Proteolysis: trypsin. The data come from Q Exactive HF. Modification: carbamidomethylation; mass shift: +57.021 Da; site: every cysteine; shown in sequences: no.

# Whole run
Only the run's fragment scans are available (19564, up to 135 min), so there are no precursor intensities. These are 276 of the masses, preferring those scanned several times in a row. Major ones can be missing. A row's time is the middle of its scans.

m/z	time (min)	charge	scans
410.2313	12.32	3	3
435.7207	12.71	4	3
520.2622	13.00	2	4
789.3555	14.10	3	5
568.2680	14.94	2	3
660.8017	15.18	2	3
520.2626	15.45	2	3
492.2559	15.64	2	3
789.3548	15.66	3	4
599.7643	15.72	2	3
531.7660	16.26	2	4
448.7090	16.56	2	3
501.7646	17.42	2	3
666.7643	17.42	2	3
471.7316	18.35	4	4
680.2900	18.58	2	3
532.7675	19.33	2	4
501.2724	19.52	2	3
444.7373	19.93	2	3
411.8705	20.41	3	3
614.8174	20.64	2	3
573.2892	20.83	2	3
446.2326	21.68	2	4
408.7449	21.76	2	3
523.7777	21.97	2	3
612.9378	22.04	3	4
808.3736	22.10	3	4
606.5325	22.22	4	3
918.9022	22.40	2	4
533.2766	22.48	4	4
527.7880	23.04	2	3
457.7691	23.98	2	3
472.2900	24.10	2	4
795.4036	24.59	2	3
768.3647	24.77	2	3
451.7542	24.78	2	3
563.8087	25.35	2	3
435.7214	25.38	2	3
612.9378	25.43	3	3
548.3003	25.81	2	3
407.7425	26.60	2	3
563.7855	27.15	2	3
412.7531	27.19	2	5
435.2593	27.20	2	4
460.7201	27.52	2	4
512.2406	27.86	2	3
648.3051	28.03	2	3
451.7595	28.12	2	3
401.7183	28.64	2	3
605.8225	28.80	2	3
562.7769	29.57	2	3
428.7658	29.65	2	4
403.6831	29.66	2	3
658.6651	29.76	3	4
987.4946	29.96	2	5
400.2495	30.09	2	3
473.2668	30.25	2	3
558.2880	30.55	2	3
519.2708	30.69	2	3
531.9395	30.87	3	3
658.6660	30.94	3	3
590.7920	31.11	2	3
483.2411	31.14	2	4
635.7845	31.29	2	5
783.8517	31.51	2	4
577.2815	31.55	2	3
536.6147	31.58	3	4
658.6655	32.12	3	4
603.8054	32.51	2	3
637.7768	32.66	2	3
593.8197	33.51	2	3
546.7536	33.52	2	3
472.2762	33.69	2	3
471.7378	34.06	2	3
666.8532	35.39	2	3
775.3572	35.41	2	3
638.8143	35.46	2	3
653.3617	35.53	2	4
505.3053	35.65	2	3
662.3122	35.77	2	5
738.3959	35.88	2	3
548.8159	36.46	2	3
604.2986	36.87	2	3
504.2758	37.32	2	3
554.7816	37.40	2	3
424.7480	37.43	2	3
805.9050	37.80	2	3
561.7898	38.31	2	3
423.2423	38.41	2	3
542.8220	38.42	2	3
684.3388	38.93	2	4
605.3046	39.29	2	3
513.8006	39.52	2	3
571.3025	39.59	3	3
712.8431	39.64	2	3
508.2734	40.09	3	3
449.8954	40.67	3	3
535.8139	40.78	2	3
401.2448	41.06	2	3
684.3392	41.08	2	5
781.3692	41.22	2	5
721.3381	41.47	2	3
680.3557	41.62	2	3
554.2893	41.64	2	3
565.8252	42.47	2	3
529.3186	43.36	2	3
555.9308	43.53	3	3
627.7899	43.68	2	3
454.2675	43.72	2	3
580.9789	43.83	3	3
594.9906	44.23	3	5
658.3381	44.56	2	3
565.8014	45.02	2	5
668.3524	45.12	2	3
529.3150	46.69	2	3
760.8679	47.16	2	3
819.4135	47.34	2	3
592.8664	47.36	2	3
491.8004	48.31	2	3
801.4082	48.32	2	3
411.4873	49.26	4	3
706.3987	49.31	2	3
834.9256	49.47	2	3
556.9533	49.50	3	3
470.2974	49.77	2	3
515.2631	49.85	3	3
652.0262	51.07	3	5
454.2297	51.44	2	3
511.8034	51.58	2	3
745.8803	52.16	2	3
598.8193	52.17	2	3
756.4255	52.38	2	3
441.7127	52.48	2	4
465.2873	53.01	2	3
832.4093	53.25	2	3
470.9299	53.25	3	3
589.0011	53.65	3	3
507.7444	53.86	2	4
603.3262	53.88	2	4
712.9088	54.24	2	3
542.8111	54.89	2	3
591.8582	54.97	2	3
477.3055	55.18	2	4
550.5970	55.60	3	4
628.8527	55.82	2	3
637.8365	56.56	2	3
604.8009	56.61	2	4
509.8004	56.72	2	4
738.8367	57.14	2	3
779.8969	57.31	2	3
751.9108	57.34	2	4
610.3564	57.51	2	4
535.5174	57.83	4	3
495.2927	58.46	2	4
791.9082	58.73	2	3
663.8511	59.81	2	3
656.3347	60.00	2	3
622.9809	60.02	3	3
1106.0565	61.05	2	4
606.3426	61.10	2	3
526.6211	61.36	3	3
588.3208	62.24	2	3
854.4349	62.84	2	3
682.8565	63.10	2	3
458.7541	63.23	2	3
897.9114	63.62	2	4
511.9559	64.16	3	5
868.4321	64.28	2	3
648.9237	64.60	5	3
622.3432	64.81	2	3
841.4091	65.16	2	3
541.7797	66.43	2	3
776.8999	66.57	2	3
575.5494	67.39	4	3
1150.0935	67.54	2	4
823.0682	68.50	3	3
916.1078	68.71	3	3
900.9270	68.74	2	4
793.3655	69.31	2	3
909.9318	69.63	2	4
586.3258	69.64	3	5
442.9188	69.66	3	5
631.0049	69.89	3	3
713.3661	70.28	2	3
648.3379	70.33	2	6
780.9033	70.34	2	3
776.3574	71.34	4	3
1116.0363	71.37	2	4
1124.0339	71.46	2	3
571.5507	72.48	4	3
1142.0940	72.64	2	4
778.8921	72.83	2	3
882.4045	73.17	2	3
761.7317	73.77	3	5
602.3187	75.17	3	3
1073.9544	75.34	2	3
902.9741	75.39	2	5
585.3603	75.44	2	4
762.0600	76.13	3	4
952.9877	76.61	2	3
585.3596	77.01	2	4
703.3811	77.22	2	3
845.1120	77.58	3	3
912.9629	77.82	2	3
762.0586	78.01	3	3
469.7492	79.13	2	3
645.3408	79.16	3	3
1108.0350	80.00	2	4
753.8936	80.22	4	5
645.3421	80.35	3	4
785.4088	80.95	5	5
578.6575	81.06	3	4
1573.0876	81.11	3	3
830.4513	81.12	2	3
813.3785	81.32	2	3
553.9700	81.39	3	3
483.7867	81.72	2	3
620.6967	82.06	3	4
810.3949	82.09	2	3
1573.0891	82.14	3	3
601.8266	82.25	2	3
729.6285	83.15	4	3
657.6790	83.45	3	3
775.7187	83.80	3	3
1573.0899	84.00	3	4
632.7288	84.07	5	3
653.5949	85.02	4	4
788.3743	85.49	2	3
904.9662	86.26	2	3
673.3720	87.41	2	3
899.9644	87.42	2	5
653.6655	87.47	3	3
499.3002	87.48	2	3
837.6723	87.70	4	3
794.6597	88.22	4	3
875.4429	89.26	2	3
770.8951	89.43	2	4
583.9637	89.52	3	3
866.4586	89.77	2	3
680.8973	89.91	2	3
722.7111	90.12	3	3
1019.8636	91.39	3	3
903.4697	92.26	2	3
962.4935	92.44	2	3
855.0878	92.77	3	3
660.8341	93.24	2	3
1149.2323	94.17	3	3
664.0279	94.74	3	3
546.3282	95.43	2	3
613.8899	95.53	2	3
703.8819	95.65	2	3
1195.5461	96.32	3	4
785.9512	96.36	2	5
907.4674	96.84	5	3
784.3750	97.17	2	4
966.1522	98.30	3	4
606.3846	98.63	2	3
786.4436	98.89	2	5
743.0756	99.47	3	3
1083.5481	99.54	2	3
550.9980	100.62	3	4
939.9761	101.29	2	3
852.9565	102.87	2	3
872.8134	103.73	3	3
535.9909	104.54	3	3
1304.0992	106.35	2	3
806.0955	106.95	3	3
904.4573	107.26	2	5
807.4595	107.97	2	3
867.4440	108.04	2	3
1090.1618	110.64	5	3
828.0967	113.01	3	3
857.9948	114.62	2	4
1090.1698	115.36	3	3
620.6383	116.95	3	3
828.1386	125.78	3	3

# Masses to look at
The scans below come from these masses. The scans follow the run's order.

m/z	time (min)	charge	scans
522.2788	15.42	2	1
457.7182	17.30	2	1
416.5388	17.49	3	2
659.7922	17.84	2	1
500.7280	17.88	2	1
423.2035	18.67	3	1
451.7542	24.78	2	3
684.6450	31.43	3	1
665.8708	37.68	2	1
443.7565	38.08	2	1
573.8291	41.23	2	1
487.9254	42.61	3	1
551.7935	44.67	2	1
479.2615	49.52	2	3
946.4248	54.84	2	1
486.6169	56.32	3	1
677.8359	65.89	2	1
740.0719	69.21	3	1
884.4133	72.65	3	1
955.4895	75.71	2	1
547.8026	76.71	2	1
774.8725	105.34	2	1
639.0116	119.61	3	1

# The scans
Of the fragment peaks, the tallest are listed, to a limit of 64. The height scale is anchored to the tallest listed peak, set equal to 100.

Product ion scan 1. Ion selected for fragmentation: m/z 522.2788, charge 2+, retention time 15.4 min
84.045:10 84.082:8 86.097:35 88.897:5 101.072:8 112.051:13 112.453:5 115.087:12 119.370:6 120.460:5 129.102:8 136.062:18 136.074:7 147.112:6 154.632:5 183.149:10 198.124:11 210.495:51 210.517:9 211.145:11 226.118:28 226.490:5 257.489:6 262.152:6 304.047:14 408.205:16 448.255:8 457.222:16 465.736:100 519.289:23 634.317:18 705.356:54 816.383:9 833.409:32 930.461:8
What each peak is: immonium Q-NH3 84.045; immonium L/I 86.097; immonium Q 101.072; a(2) 183.149; internal-PQ-CO 198.124; b(2) 211.145; internal-PQ 226.118; y(2) 262.152; y(8)-H2O++ 408.205; y(4) 448.255; y(9)-NH3++ 457.222; y(9)++ 465.736; y(5) 519.289; y(6) 634.317; y(7) 705.356; y(8)-NH3 816.383; y(8) 833.409; y(9) 930.461
Best match: IPQADASVSR
Est. probability: 0.99

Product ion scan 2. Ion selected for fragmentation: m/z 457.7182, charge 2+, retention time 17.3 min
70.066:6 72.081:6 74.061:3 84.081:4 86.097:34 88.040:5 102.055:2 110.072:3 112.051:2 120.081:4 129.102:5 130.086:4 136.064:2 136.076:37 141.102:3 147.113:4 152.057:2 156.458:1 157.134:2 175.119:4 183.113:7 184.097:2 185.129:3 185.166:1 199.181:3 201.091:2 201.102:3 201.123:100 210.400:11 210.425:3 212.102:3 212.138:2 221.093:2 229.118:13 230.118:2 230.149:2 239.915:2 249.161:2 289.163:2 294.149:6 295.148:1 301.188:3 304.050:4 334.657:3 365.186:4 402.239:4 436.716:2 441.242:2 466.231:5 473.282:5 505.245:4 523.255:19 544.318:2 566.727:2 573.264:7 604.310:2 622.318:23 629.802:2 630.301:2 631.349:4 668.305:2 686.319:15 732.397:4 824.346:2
What each peak is: immonium T 74.061; immonium K-NH3 84.081; immonium L/I 86.097; a(1) 88.040; y(1)-H2O 129.102; y(1)-NH3 130.086; immonium Y 136.076; y(1) 147.113; a(2) 201.123; internal-YG 221.093; b(2) 229.118; y(2)-CH4SO 230.149; y(2) 294.149; y(3)-CH4SO 301.188; y(6)-H2O++ 334.657; y(3) 365.186; y(4) 466.231; y(5)-H2O 505.245; y(5) 523.255; y(6)-CH4SO 622.318; y(6)-H2O 668.305; y(6) 686.319
Best match: DLYGTAM(+15.99)K
Est. probability: 0.99

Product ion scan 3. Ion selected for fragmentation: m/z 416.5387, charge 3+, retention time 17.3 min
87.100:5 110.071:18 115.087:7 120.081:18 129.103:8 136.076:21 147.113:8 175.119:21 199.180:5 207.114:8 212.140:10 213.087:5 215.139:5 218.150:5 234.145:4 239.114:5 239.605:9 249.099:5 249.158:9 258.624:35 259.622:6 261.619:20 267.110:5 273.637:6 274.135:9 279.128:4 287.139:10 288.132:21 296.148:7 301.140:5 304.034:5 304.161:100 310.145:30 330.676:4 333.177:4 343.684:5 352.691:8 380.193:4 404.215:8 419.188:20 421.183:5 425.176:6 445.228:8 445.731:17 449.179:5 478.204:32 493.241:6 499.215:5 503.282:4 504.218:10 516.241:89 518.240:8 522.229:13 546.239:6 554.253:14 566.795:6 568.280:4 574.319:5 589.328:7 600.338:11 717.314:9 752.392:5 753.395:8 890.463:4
What each peak is: immonium H 110.071; y(1) 175.119; internal-PD 213.087; internal-HT 239.114; internal-EH-H2O 249.099; y(4)++ 258.624; b(5)++ 261.619; internal-EH 267.110; b(6)-H2O++ 301.140; y(2) 304.161; b(6)++ 310.145; y(3) 419.188; b(4) 425.176; y(4)-NH3 499.215; b(5)-H2O 504.218; y(4) 516.241; b(5) 522.229
Best match: GEHTPPLPDER
Est. probability: 0.99

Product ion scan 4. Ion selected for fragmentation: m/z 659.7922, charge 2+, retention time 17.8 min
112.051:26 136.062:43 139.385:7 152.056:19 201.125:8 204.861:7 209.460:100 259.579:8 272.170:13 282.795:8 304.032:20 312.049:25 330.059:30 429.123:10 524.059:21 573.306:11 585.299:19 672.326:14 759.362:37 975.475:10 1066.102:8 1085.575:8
What each peak is: y(2) 272.170; b(4)-H2O 429.123; y(5) 585.299; y(6) 672.326; y(7) 759.362
Best match: EDDSLSSPSEPR
Est. probability: 0.90

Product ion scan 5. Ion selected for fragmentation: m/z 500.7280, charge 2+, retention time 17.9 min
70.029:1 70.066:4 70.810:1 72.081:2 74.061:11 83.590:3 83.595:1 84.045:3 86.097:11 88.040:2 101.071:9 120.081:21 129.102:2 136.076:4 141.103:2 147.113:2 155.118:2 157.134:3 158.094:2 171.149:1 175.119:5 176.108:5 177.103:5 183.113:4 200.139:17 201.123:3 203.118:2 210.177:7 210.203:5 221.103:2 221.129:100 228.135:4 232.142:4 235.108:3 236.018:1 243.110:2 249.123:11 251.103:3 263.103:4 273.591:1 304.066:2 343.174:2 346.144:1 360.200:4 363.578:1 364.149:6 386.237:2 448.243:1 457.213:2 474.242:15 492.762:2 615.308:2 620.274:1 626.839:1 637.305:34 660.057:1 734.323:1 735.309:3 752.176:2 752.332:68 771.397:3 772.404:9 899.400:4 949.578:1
What each peak is: a(1) 74.061; immonium Q-NH3 84.045; immonium D 88.040; immonium Q 101.071; immonium F 120.081; immonium Y 136.076; y(1)-NH3 158.094; y(1) 175.119; a(2) 221.129; y(2) 232.142; internal-FD-CO 235.108; internal-NQ 243.110; b(2) 249.123; internal-FD 263.103; y(3)-NH3 343.174; b(3)-H2O 346.144; y(3) 360.200; b(3) 364.149; y(4)-NH3 457.213; y(4) 474.242; y(5)-NH3 620.274; y(5) 637.305; y(6)-H2O 734.323; y(6)-NH3 735.309; y(6) 752.332; y(7) 899.400
Best match: TFDYNQGR
Est. probability: 0.99

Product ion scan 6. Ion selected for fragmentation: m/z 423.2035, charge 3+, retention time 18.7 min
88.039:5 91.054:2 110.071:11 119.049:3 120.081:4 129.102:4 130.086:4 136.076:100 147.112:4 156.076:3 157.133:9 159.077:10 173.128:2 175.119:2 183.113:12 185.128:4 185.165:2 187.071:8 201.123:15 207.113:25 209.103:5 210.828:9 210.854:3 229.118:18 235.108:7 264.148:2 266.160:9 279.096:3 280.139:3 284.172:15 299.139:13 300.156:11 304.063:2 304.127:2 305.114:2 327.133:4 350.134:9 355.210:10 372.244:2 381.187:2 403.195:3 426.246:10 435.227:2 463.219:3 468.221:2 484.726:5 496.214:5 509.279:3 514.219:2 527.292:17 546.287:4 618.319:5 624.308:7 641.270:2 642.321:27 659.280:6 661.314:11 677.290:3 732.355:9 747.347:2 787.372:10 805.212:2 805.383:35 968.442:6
What each peak is: immonium D 88.039; immonium H 110.071; y(1)-H2O 129.102; y(1)-NH3 130.086; immonium Y 136.076; y(1) 147.112; internal-DA-CO 159.077; internal-DA 187.071; a(2) 201.123; internal-AY-CO 207.113; internal-AH 209.103; b(2) 229.118; internal-AY 235.108; y(5)++ 264.148; y(2)-H2O 266.160; internal-YD 279.096; internal-AAH 280.139; y(2) 284.172; internal-YY-CO 299.139; b(3) 300.156; internal-YY 327.133; internal-DAY 350.134; y(3) 355.210; internal-TAAH 381.187; y(7)++ 403.195; y(4) 426.246; b(4) 463.219; y(8)++ 484.726; y(5)-H2O 509.279; y(5) 527.292; y(6)-H2O 624.308; y(6) 642.321; y(7)-H2O 787.372; y(7) 805.383; y(8) 968.442
Best match: LDAYYDTAAHK
Est. probability: 0.99

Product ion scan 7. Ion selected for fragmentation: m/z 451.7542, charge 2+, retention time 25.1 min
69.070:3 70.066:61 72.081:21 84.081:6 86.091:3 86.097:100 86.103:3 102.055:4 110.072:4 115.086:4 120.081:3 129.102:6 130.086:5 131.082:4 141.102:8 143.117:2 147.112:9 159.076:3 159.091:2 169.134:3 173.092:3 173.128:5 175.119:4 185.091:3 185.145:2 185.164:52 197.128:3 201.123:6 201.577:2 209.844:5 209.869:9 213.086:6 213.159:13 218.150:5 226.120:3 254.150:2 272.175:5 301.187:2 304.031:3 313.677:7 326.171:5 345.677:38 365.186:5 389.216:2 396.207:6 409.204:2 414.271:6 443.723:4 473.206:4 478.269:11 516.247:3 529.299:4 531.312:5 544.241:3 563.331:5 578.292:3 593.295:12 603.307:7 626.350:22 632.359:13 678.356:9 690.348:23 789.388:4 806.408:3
What each peak is: immonium P 70.066; immonium V 72.081; immonium K-NH3 84.081; immonium L/I 86.097; y(1)-H2O 129.102; y(1)-NH3 130.086; y(1) 147.112; internal-VP-CO 169.134; internal-PD-CO 185.091; a(2) 185.164; internal-VP 197.128; y(2)-NH3 201.123; internal-PD 213.086; b(2) 213.159; y(2) 218.150; y(3)-CH4SO 301.187; y(6)-CH4SO++ 313.677; internal-PDI 326.171; y(6)++ 345.677; y(3) 365.186; y(4)-CH4SO 414.271; internal-PDIM(+15.99) 473.206; y(4) 478.269; y(5)-CH4SO 529.299; internal-PDIM(+15.99)A 544.241; y(5) 593.295; y(6)-CH4SO 626.350; y(6) 690.348
Best match: IVPDIM(+15.99)AK
Est. probability: 0.99

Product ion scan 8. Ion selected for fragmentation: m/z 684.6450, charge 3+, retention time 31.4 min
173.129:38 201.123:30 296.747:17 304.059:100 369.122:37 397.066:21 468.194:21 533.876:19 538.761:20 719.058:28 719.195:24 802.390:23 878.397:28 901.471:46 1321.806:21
What each peak is: a(2) 173.129; b(2) 201.123; y(9)++ 538.761
Best match: SLSLESDEDTGEDRPM(+15.99)VR
Est. probability: 0.60
Competing matches: another sequence or form (0.40)

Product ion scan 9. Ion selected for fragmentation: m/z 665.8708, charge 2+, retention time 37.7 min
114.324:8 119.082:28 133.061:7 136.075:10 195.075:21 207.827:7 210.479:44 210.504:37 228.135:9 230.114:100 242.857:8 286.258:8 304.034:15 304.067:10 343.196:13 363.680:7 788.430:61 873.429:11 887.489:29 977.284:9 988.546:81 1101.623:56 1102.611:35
What each peak is: b(2) 230.114; b(3) 343.196; y(7) 788.430; y(8) 887.489; y(9) 988.546; y(10) 1101.623
Best match: TQITVTEVNVAR
Est. probability: 0.90

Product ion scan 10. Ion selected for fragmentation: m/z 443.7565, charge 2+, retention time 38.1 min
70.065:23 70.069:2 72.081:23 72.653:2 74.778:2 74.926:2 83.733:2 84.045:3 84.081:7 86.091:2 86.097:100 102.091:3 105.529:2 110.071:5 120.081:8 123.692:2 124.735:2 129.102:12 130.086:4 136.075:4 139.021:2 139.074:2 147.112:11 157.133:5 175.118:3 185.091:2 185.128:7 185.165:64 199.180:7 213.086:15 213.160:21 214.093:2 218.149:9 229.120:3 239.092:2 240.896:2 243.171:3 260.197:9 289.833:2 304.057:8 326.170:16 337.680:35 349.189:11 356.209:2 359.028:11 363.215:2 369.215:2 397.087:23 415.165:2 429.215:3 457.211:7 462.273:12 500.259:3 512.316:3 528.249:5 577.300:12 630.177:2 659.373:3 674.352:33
Compared with scan 7, the neutral mass is about 16.00 Da lighter. Recurring here: that scan's b(2), y(1) and y(2). Moved by the same mass, divided by the ion's charge: scan 7's y(3) to 349.189, y(4) to 462.273, y(5) to 577.300, y(6) to 674.352, y(6)++ to 337.680.
What each peak is: immonium P 70.065; immonium V 72.081; immonium K-NH3 84.081; immonium L/I 86.097; y(1)-H2O 129.102; y(1)-NH3 130.086; y(1) 147.112; internal-PD-CO 185.091; a(2) 185.165; internal-PD 213.086; b(2) 213.160; y(2) 218.149; internal-DI 229.120; internal-PDI 326.170; y(6)++ 337.680; y(3) 349.189; internal-PDIM 457.211; y(4) 462.273; internal-PDIMA 528.249; y(5) 577.300; y(6) 674.352
Best match: IVPDIMAK
Est. probability: 0.99

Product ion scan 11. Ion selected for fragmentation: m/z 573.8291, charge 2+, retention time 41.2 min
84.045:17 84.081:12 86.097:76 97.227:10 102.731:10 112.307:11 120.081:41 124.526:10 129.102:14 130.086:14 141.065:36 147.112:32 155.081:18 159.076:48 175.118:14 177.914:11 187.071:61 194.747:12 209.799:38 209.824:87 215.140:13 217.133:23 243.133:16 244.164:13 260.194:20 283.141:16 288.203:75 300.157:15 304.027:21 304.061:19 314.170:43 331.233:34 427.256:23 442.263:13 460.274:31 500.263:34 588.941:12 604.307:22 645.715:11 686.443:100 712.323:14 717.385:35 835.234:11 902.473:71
What each peak is: -
Best match: unassigned

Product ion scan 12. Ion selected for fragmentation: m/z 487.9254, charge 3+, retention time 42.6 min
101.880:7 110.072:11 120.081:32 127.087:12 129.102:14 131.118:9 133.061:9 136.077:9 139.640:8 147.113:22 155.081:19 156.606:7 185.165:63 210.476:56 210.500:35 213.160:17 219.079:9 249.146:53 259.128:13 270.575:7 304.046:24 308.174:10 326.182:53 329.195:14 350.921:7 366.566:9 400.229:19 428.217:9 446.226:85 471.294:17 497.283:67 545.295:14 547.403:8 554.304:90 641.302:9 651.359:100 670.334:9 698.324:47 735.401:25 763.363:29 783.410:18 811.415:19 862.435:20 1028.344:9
What each peak is: immonium H 110.072; immonium F 120.081; internal-PG-CO 127.087; internal-PG 155.081; y(5)++ 249.146; b(3) 308.174; y(7)++ 326.182; y(3) 329.195; y(4) 400.229; y(5) 497.283; y(6) 554.304; b(6) 641.302; y(7) 651.359; a(7) 670.334; b(7) 698.324; a(8) 783.410; b(8) 811.415
Best match: GLHGEFGLPGPAGPR
Est. probability: 0.99

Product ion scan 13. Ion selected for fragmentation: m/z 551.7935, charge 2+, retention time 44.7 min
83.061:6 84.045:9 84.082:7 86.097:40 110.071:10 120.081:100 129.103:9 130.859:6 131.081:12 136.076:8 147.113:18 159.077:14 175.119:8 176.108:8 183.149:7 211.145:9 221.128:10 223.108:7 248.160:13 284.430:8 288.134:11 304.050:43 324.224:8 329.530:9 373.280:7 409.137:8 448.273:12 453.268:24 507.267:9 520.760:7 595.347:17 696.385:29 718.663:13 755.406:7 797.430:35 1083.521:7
What each peak is: immonium K-NH3 84.082; immonium F 120.081; y(1)-H2O 129.103; a(2) 131.081; y(1) 147.113; b(2) 159.077; y(2) 248.160; b(3)-H2O 288.134; y(4) 448.273; y(9)-H2O++ 507.267; y(5) 595.347; y(6) 696.385; y(7) 797.430
Best match: ASFTTFTVTK
Est. probability: 0.99

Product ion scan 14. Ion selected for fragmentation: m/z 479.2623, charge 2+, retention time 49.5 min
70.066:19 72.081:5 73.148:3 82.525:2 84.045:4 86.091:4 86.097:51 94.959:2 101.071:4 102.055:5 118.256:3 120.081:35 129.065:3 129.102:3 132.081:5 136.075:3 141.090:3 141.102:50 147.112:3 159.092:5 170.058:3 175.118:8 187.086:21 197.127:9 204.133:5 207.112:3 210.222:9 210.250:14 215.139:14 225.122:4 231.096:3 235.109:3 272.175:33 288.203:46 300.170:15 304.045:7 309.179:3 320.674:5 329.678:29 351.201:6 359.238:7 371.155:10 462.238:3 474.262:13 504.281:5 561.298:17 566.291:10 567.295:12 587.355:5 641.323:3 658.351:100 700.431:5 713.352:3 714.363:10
What each peak is: immonium P 70.066; immonium L/I 86.097; immonium W 159.092; y(1) 175.118; a(2) 272.175; y(2) 288.203; b(2) 300.170; y(6)-H2O++ 320.674; y(6)++ 329.678; internal-PGTD 371.155; y(4) 504.281; y(5) 561.298; y(6)-NH3 641.323; y(6) 658.351
Best match: LWPGTDLR
Est. probability: 0.95

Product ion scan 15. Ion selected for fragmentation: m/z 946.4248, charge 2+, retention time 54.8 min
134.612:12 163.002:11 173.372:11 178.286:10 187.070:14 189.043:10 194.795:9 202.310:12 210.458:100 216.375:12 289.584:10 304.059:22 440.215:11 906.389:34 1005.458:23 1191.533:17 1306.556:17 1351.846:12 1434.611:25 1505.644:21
What each peak is: b(2) 187.070; b(5)-H2O 440.215; y(8) 906.389; y(9) 1005.458; y(10) 1191.533; y(11) 1306.556; y(13) 1434.611; y(14) 1505.644
Best match: DAVTAGADWVNDQTGESR
Est. probability: 0.90

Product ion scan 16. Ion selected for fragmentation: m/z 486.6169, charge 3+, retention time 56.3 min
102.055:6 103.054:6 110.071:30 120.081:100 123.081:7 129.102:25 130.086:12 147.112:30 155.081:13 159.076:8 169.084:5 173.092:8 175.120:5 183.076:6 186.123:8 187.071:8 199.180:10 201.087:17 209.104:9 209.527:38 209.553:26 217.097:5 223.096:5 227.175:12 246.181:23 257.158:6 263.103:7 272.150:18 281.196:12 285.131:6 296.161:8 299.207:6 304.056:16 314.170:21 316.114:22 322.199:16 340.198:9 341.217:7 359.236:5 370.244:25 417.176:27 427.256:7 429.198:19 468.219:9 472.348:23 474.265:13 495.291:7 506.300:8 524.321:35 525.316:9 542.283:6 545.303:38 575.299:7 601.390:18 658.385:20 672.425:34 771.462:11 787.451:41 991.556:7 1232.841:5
What each peak is: immonium E 102.055; immonium F 120.081; y(1)-H2O 129.102; y(1)-NH3 130.086; y(1) 147.112; internal-PG 155.081; internal-DA-CO 159.076; internal-AE-CO 173.092; internal-AE-H2O 183.076; b(2) 186.123; internal-DA 187.071; internal-LI-CO 199.180; internal-AE 201.087; internal-LI 227.175; y(2) 246.181; internal-FD 263.103; b(3)-H2O 281.196; internal-AEL-H2O 296.161; b(3) 299.207; internal-AEL 314.170; internal-DAE 316.114; b(4) 370.244; internal-PGFD 417.176; internal-AELI 427.256; internal-DAEL 429.198; y(4) 472.348; b(6) 524.321; y(5) 601.390; y(6) 672.425; y(7) 787.451
Best match: GKLAPGFDAELIVK
Est. probability: 0.99

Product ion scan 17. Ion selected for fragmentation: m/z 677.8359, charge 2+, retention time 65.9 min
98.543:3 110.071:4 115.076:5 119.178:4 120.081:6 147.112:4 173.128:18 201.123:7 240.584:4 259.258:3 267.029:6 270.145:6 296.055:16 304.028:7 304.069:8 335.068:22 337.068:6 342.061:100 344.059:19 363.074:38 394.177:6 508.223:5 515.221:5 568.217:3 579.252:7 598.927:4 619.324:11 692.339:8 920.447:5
What each peak is: immonium F 120.081; y(1) 147.112; a(2) 173.128; b(2) 201.123; b(3)-H2O 270.145; y(3) 394.177; y(4) 508.223; y(5) 579.252; y(6) 692.339; y(8) 920.447
Best match: SLSFDLIANSCK
Est. probability: 0.99

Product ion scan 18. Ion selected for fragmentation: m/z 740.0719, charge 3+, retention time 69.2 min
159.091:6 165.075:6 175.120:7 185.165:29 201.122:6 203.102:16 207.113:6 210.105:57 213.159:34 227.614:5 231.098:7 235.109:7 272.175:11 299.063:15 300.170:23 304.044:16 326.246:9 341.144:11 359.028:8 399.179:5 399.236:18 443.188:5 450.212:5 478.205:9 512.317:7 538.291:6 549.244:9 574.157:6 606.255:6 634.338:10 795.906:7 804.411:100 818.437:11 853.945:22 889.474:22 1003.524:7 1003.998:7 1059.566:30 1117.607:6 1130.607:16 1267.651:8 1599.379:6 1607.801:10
What each peak is: immonium W 159.091; y(1) 175.120; a(2) 185.165; b(2) 213.159; internal-LW-CO 272.175; internal-LW 300.170; b(3) 326.246; internal-PGAD 341.144; internal-VLW 399.236; internal-PGADH 478.205; b(4) 512.317; internal-PGADHA 549.244; y(12)++ 634.338; y(16)-NH3++ 795.906; y(16)++ 804.411; y(7) 818.437; y(17)++ 853.945; y(8) 889.474; y(19)++ 1003.524; y(10) 1059.566; y(11) 1130.607; y(12) 1267.651; y(16) 1607.801
Best match: IVLWVPGADHAGIATQSVVER
Est. probability: 0.99

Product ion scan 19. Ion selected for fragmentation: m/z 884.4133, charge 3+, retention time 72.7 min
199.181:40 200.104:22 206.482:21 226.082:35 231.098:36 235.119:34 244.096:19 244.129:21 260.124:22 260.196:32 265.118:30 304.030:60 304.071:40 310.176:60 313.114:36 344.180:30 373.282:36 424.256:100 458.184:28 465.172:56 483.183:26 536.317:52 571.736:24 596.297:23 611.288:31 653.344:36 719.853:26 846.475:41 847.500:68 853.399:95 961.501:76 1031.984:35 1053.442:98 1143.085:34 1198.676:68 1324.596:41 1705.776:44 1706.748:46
What each peak is: b(2)-H2O 226.082; b(2) 244.096; internal-VGS 244.129; internal-STA 260.124; y(2) 310.176; b(3)-H2O 313.114; y(4) 611.288; internal-PHFSAL 653.344; y(14)++ 853.399; y(8) 1053.442; y(11) 1324.596; y(14) 1705.776
Best match: ENSSTAVGSIPHFSALPESEWDYK
Est. probability: 0.90

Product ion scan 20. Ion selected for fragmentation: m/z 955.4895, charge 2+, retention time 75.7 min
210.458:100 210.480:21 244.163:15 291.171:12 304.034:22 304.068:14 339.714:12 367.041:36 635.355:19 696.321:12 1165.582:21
What each peak is: y(2) 244.163; y(5) 635.355; y(11) 1165.582
Best match: GVGTIM(+15.99)AVGGTESVPFFPK
Est. probability: 0.60
Competing matches: another sequence or form (0.40)

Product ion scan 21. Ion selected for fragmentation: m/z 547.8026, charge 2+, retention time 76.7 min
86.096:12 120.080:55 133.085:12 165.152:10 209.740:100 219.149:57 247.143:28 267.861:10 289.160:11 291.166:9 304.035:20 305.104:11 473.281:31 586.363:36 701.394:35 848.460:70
What each peak is: immonium L/I 86.096; immonium F 120.080; a(2) 219.149; b(2) 247.143; y(3) 289.160; y(5) 473.281; y(6) 586.363; y(7) 701.394; y(8) 848.460
Best match: VFFDIAIGGR
Est. probability: 0.90

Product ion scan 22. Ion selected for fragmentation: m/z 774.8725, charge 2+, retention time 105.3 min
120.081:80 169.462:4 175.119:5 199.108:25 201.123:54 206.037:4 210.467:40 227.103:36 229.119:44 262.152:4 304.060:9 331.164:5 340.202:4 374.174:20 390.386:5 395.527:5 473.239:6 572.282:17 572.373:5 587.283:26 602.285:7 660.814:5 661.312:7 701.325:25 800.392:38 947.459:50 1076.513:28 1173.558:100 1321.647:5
What each peak is: immonium F 120.081; y(1) 175.119; internal-PE-CO 199.108; a(2) 201.123; internal-PE 227.103; b(2) 229.119; y(2) 262.152; internal-FPE 374.174; b(4) 473.239; y(4) 572.282; y(9)++ 587.283; b(5) 602.285; y(10)++ 660.814; y(10)++ isotope 661.312; y(5) 701.325; y(6) 800.392; y(7) 947.459; y(8) 1076.513; y(9) 1173.558
Best match: DLFPEFVEFYSR
Est. probability: 0.99

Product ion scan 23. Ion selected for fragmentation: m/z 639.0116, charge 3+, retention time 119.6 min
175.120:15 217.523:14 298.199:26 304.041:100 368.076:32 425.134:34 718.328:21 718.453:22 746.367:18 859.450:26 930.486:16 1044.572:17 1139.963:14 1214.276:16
What each peak is: y(1) 175.120; y(6) 746.367; y(7) 859.450; y(8) 930.486
Best match: LDTMIIQAVALIDDLDR
Est. probability: 0.90

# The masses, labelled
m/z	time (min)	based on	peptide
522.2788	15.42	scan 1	IPQADASVSR
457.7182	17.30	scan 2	DLYGTAM(+15.99)K
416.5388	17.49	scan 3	GEHTPPLPDER
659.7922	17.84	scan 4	EDDSLSSPSEPR
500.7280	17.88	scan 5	TFDYNQGR
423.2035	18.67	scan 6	LDAYYDTAAHK
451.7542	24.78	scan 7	IVPDIM(+15.99)AK
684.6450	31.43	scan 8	SLSLESDEDTGEDRPM(+15.99)VR (uncertain)
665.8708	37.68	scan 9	TQITVTEVNVAR
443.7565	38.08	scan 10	IVPDIMAK
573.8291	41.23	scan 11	unlabelled
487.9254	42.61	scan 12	GLHGEFGLPGPAGPR
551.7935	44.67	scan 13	ASFTTFTVTK
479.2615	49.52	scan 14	LWPGTDLR
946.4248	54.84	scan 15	DAVTAGADWVNDQTGESR
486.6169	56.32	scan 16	GKLAPGFDAELIVK
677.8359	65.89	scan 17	SLSFDLIANSCK
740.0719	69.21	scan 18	IVLWVPGADHAGIATQSVVER
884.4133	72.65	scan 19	ENSSTAVGSIPHFSALPESEWDYK
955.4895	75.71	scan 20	GVGTIM(+15.99)AVGGTESVPFFPK (uncertain)
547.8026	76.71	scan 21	VFFDIAIGGR
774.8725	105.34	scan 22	DLFPEFVEFYSR
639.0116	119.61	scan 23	LDTMIIQAVALIDDLDR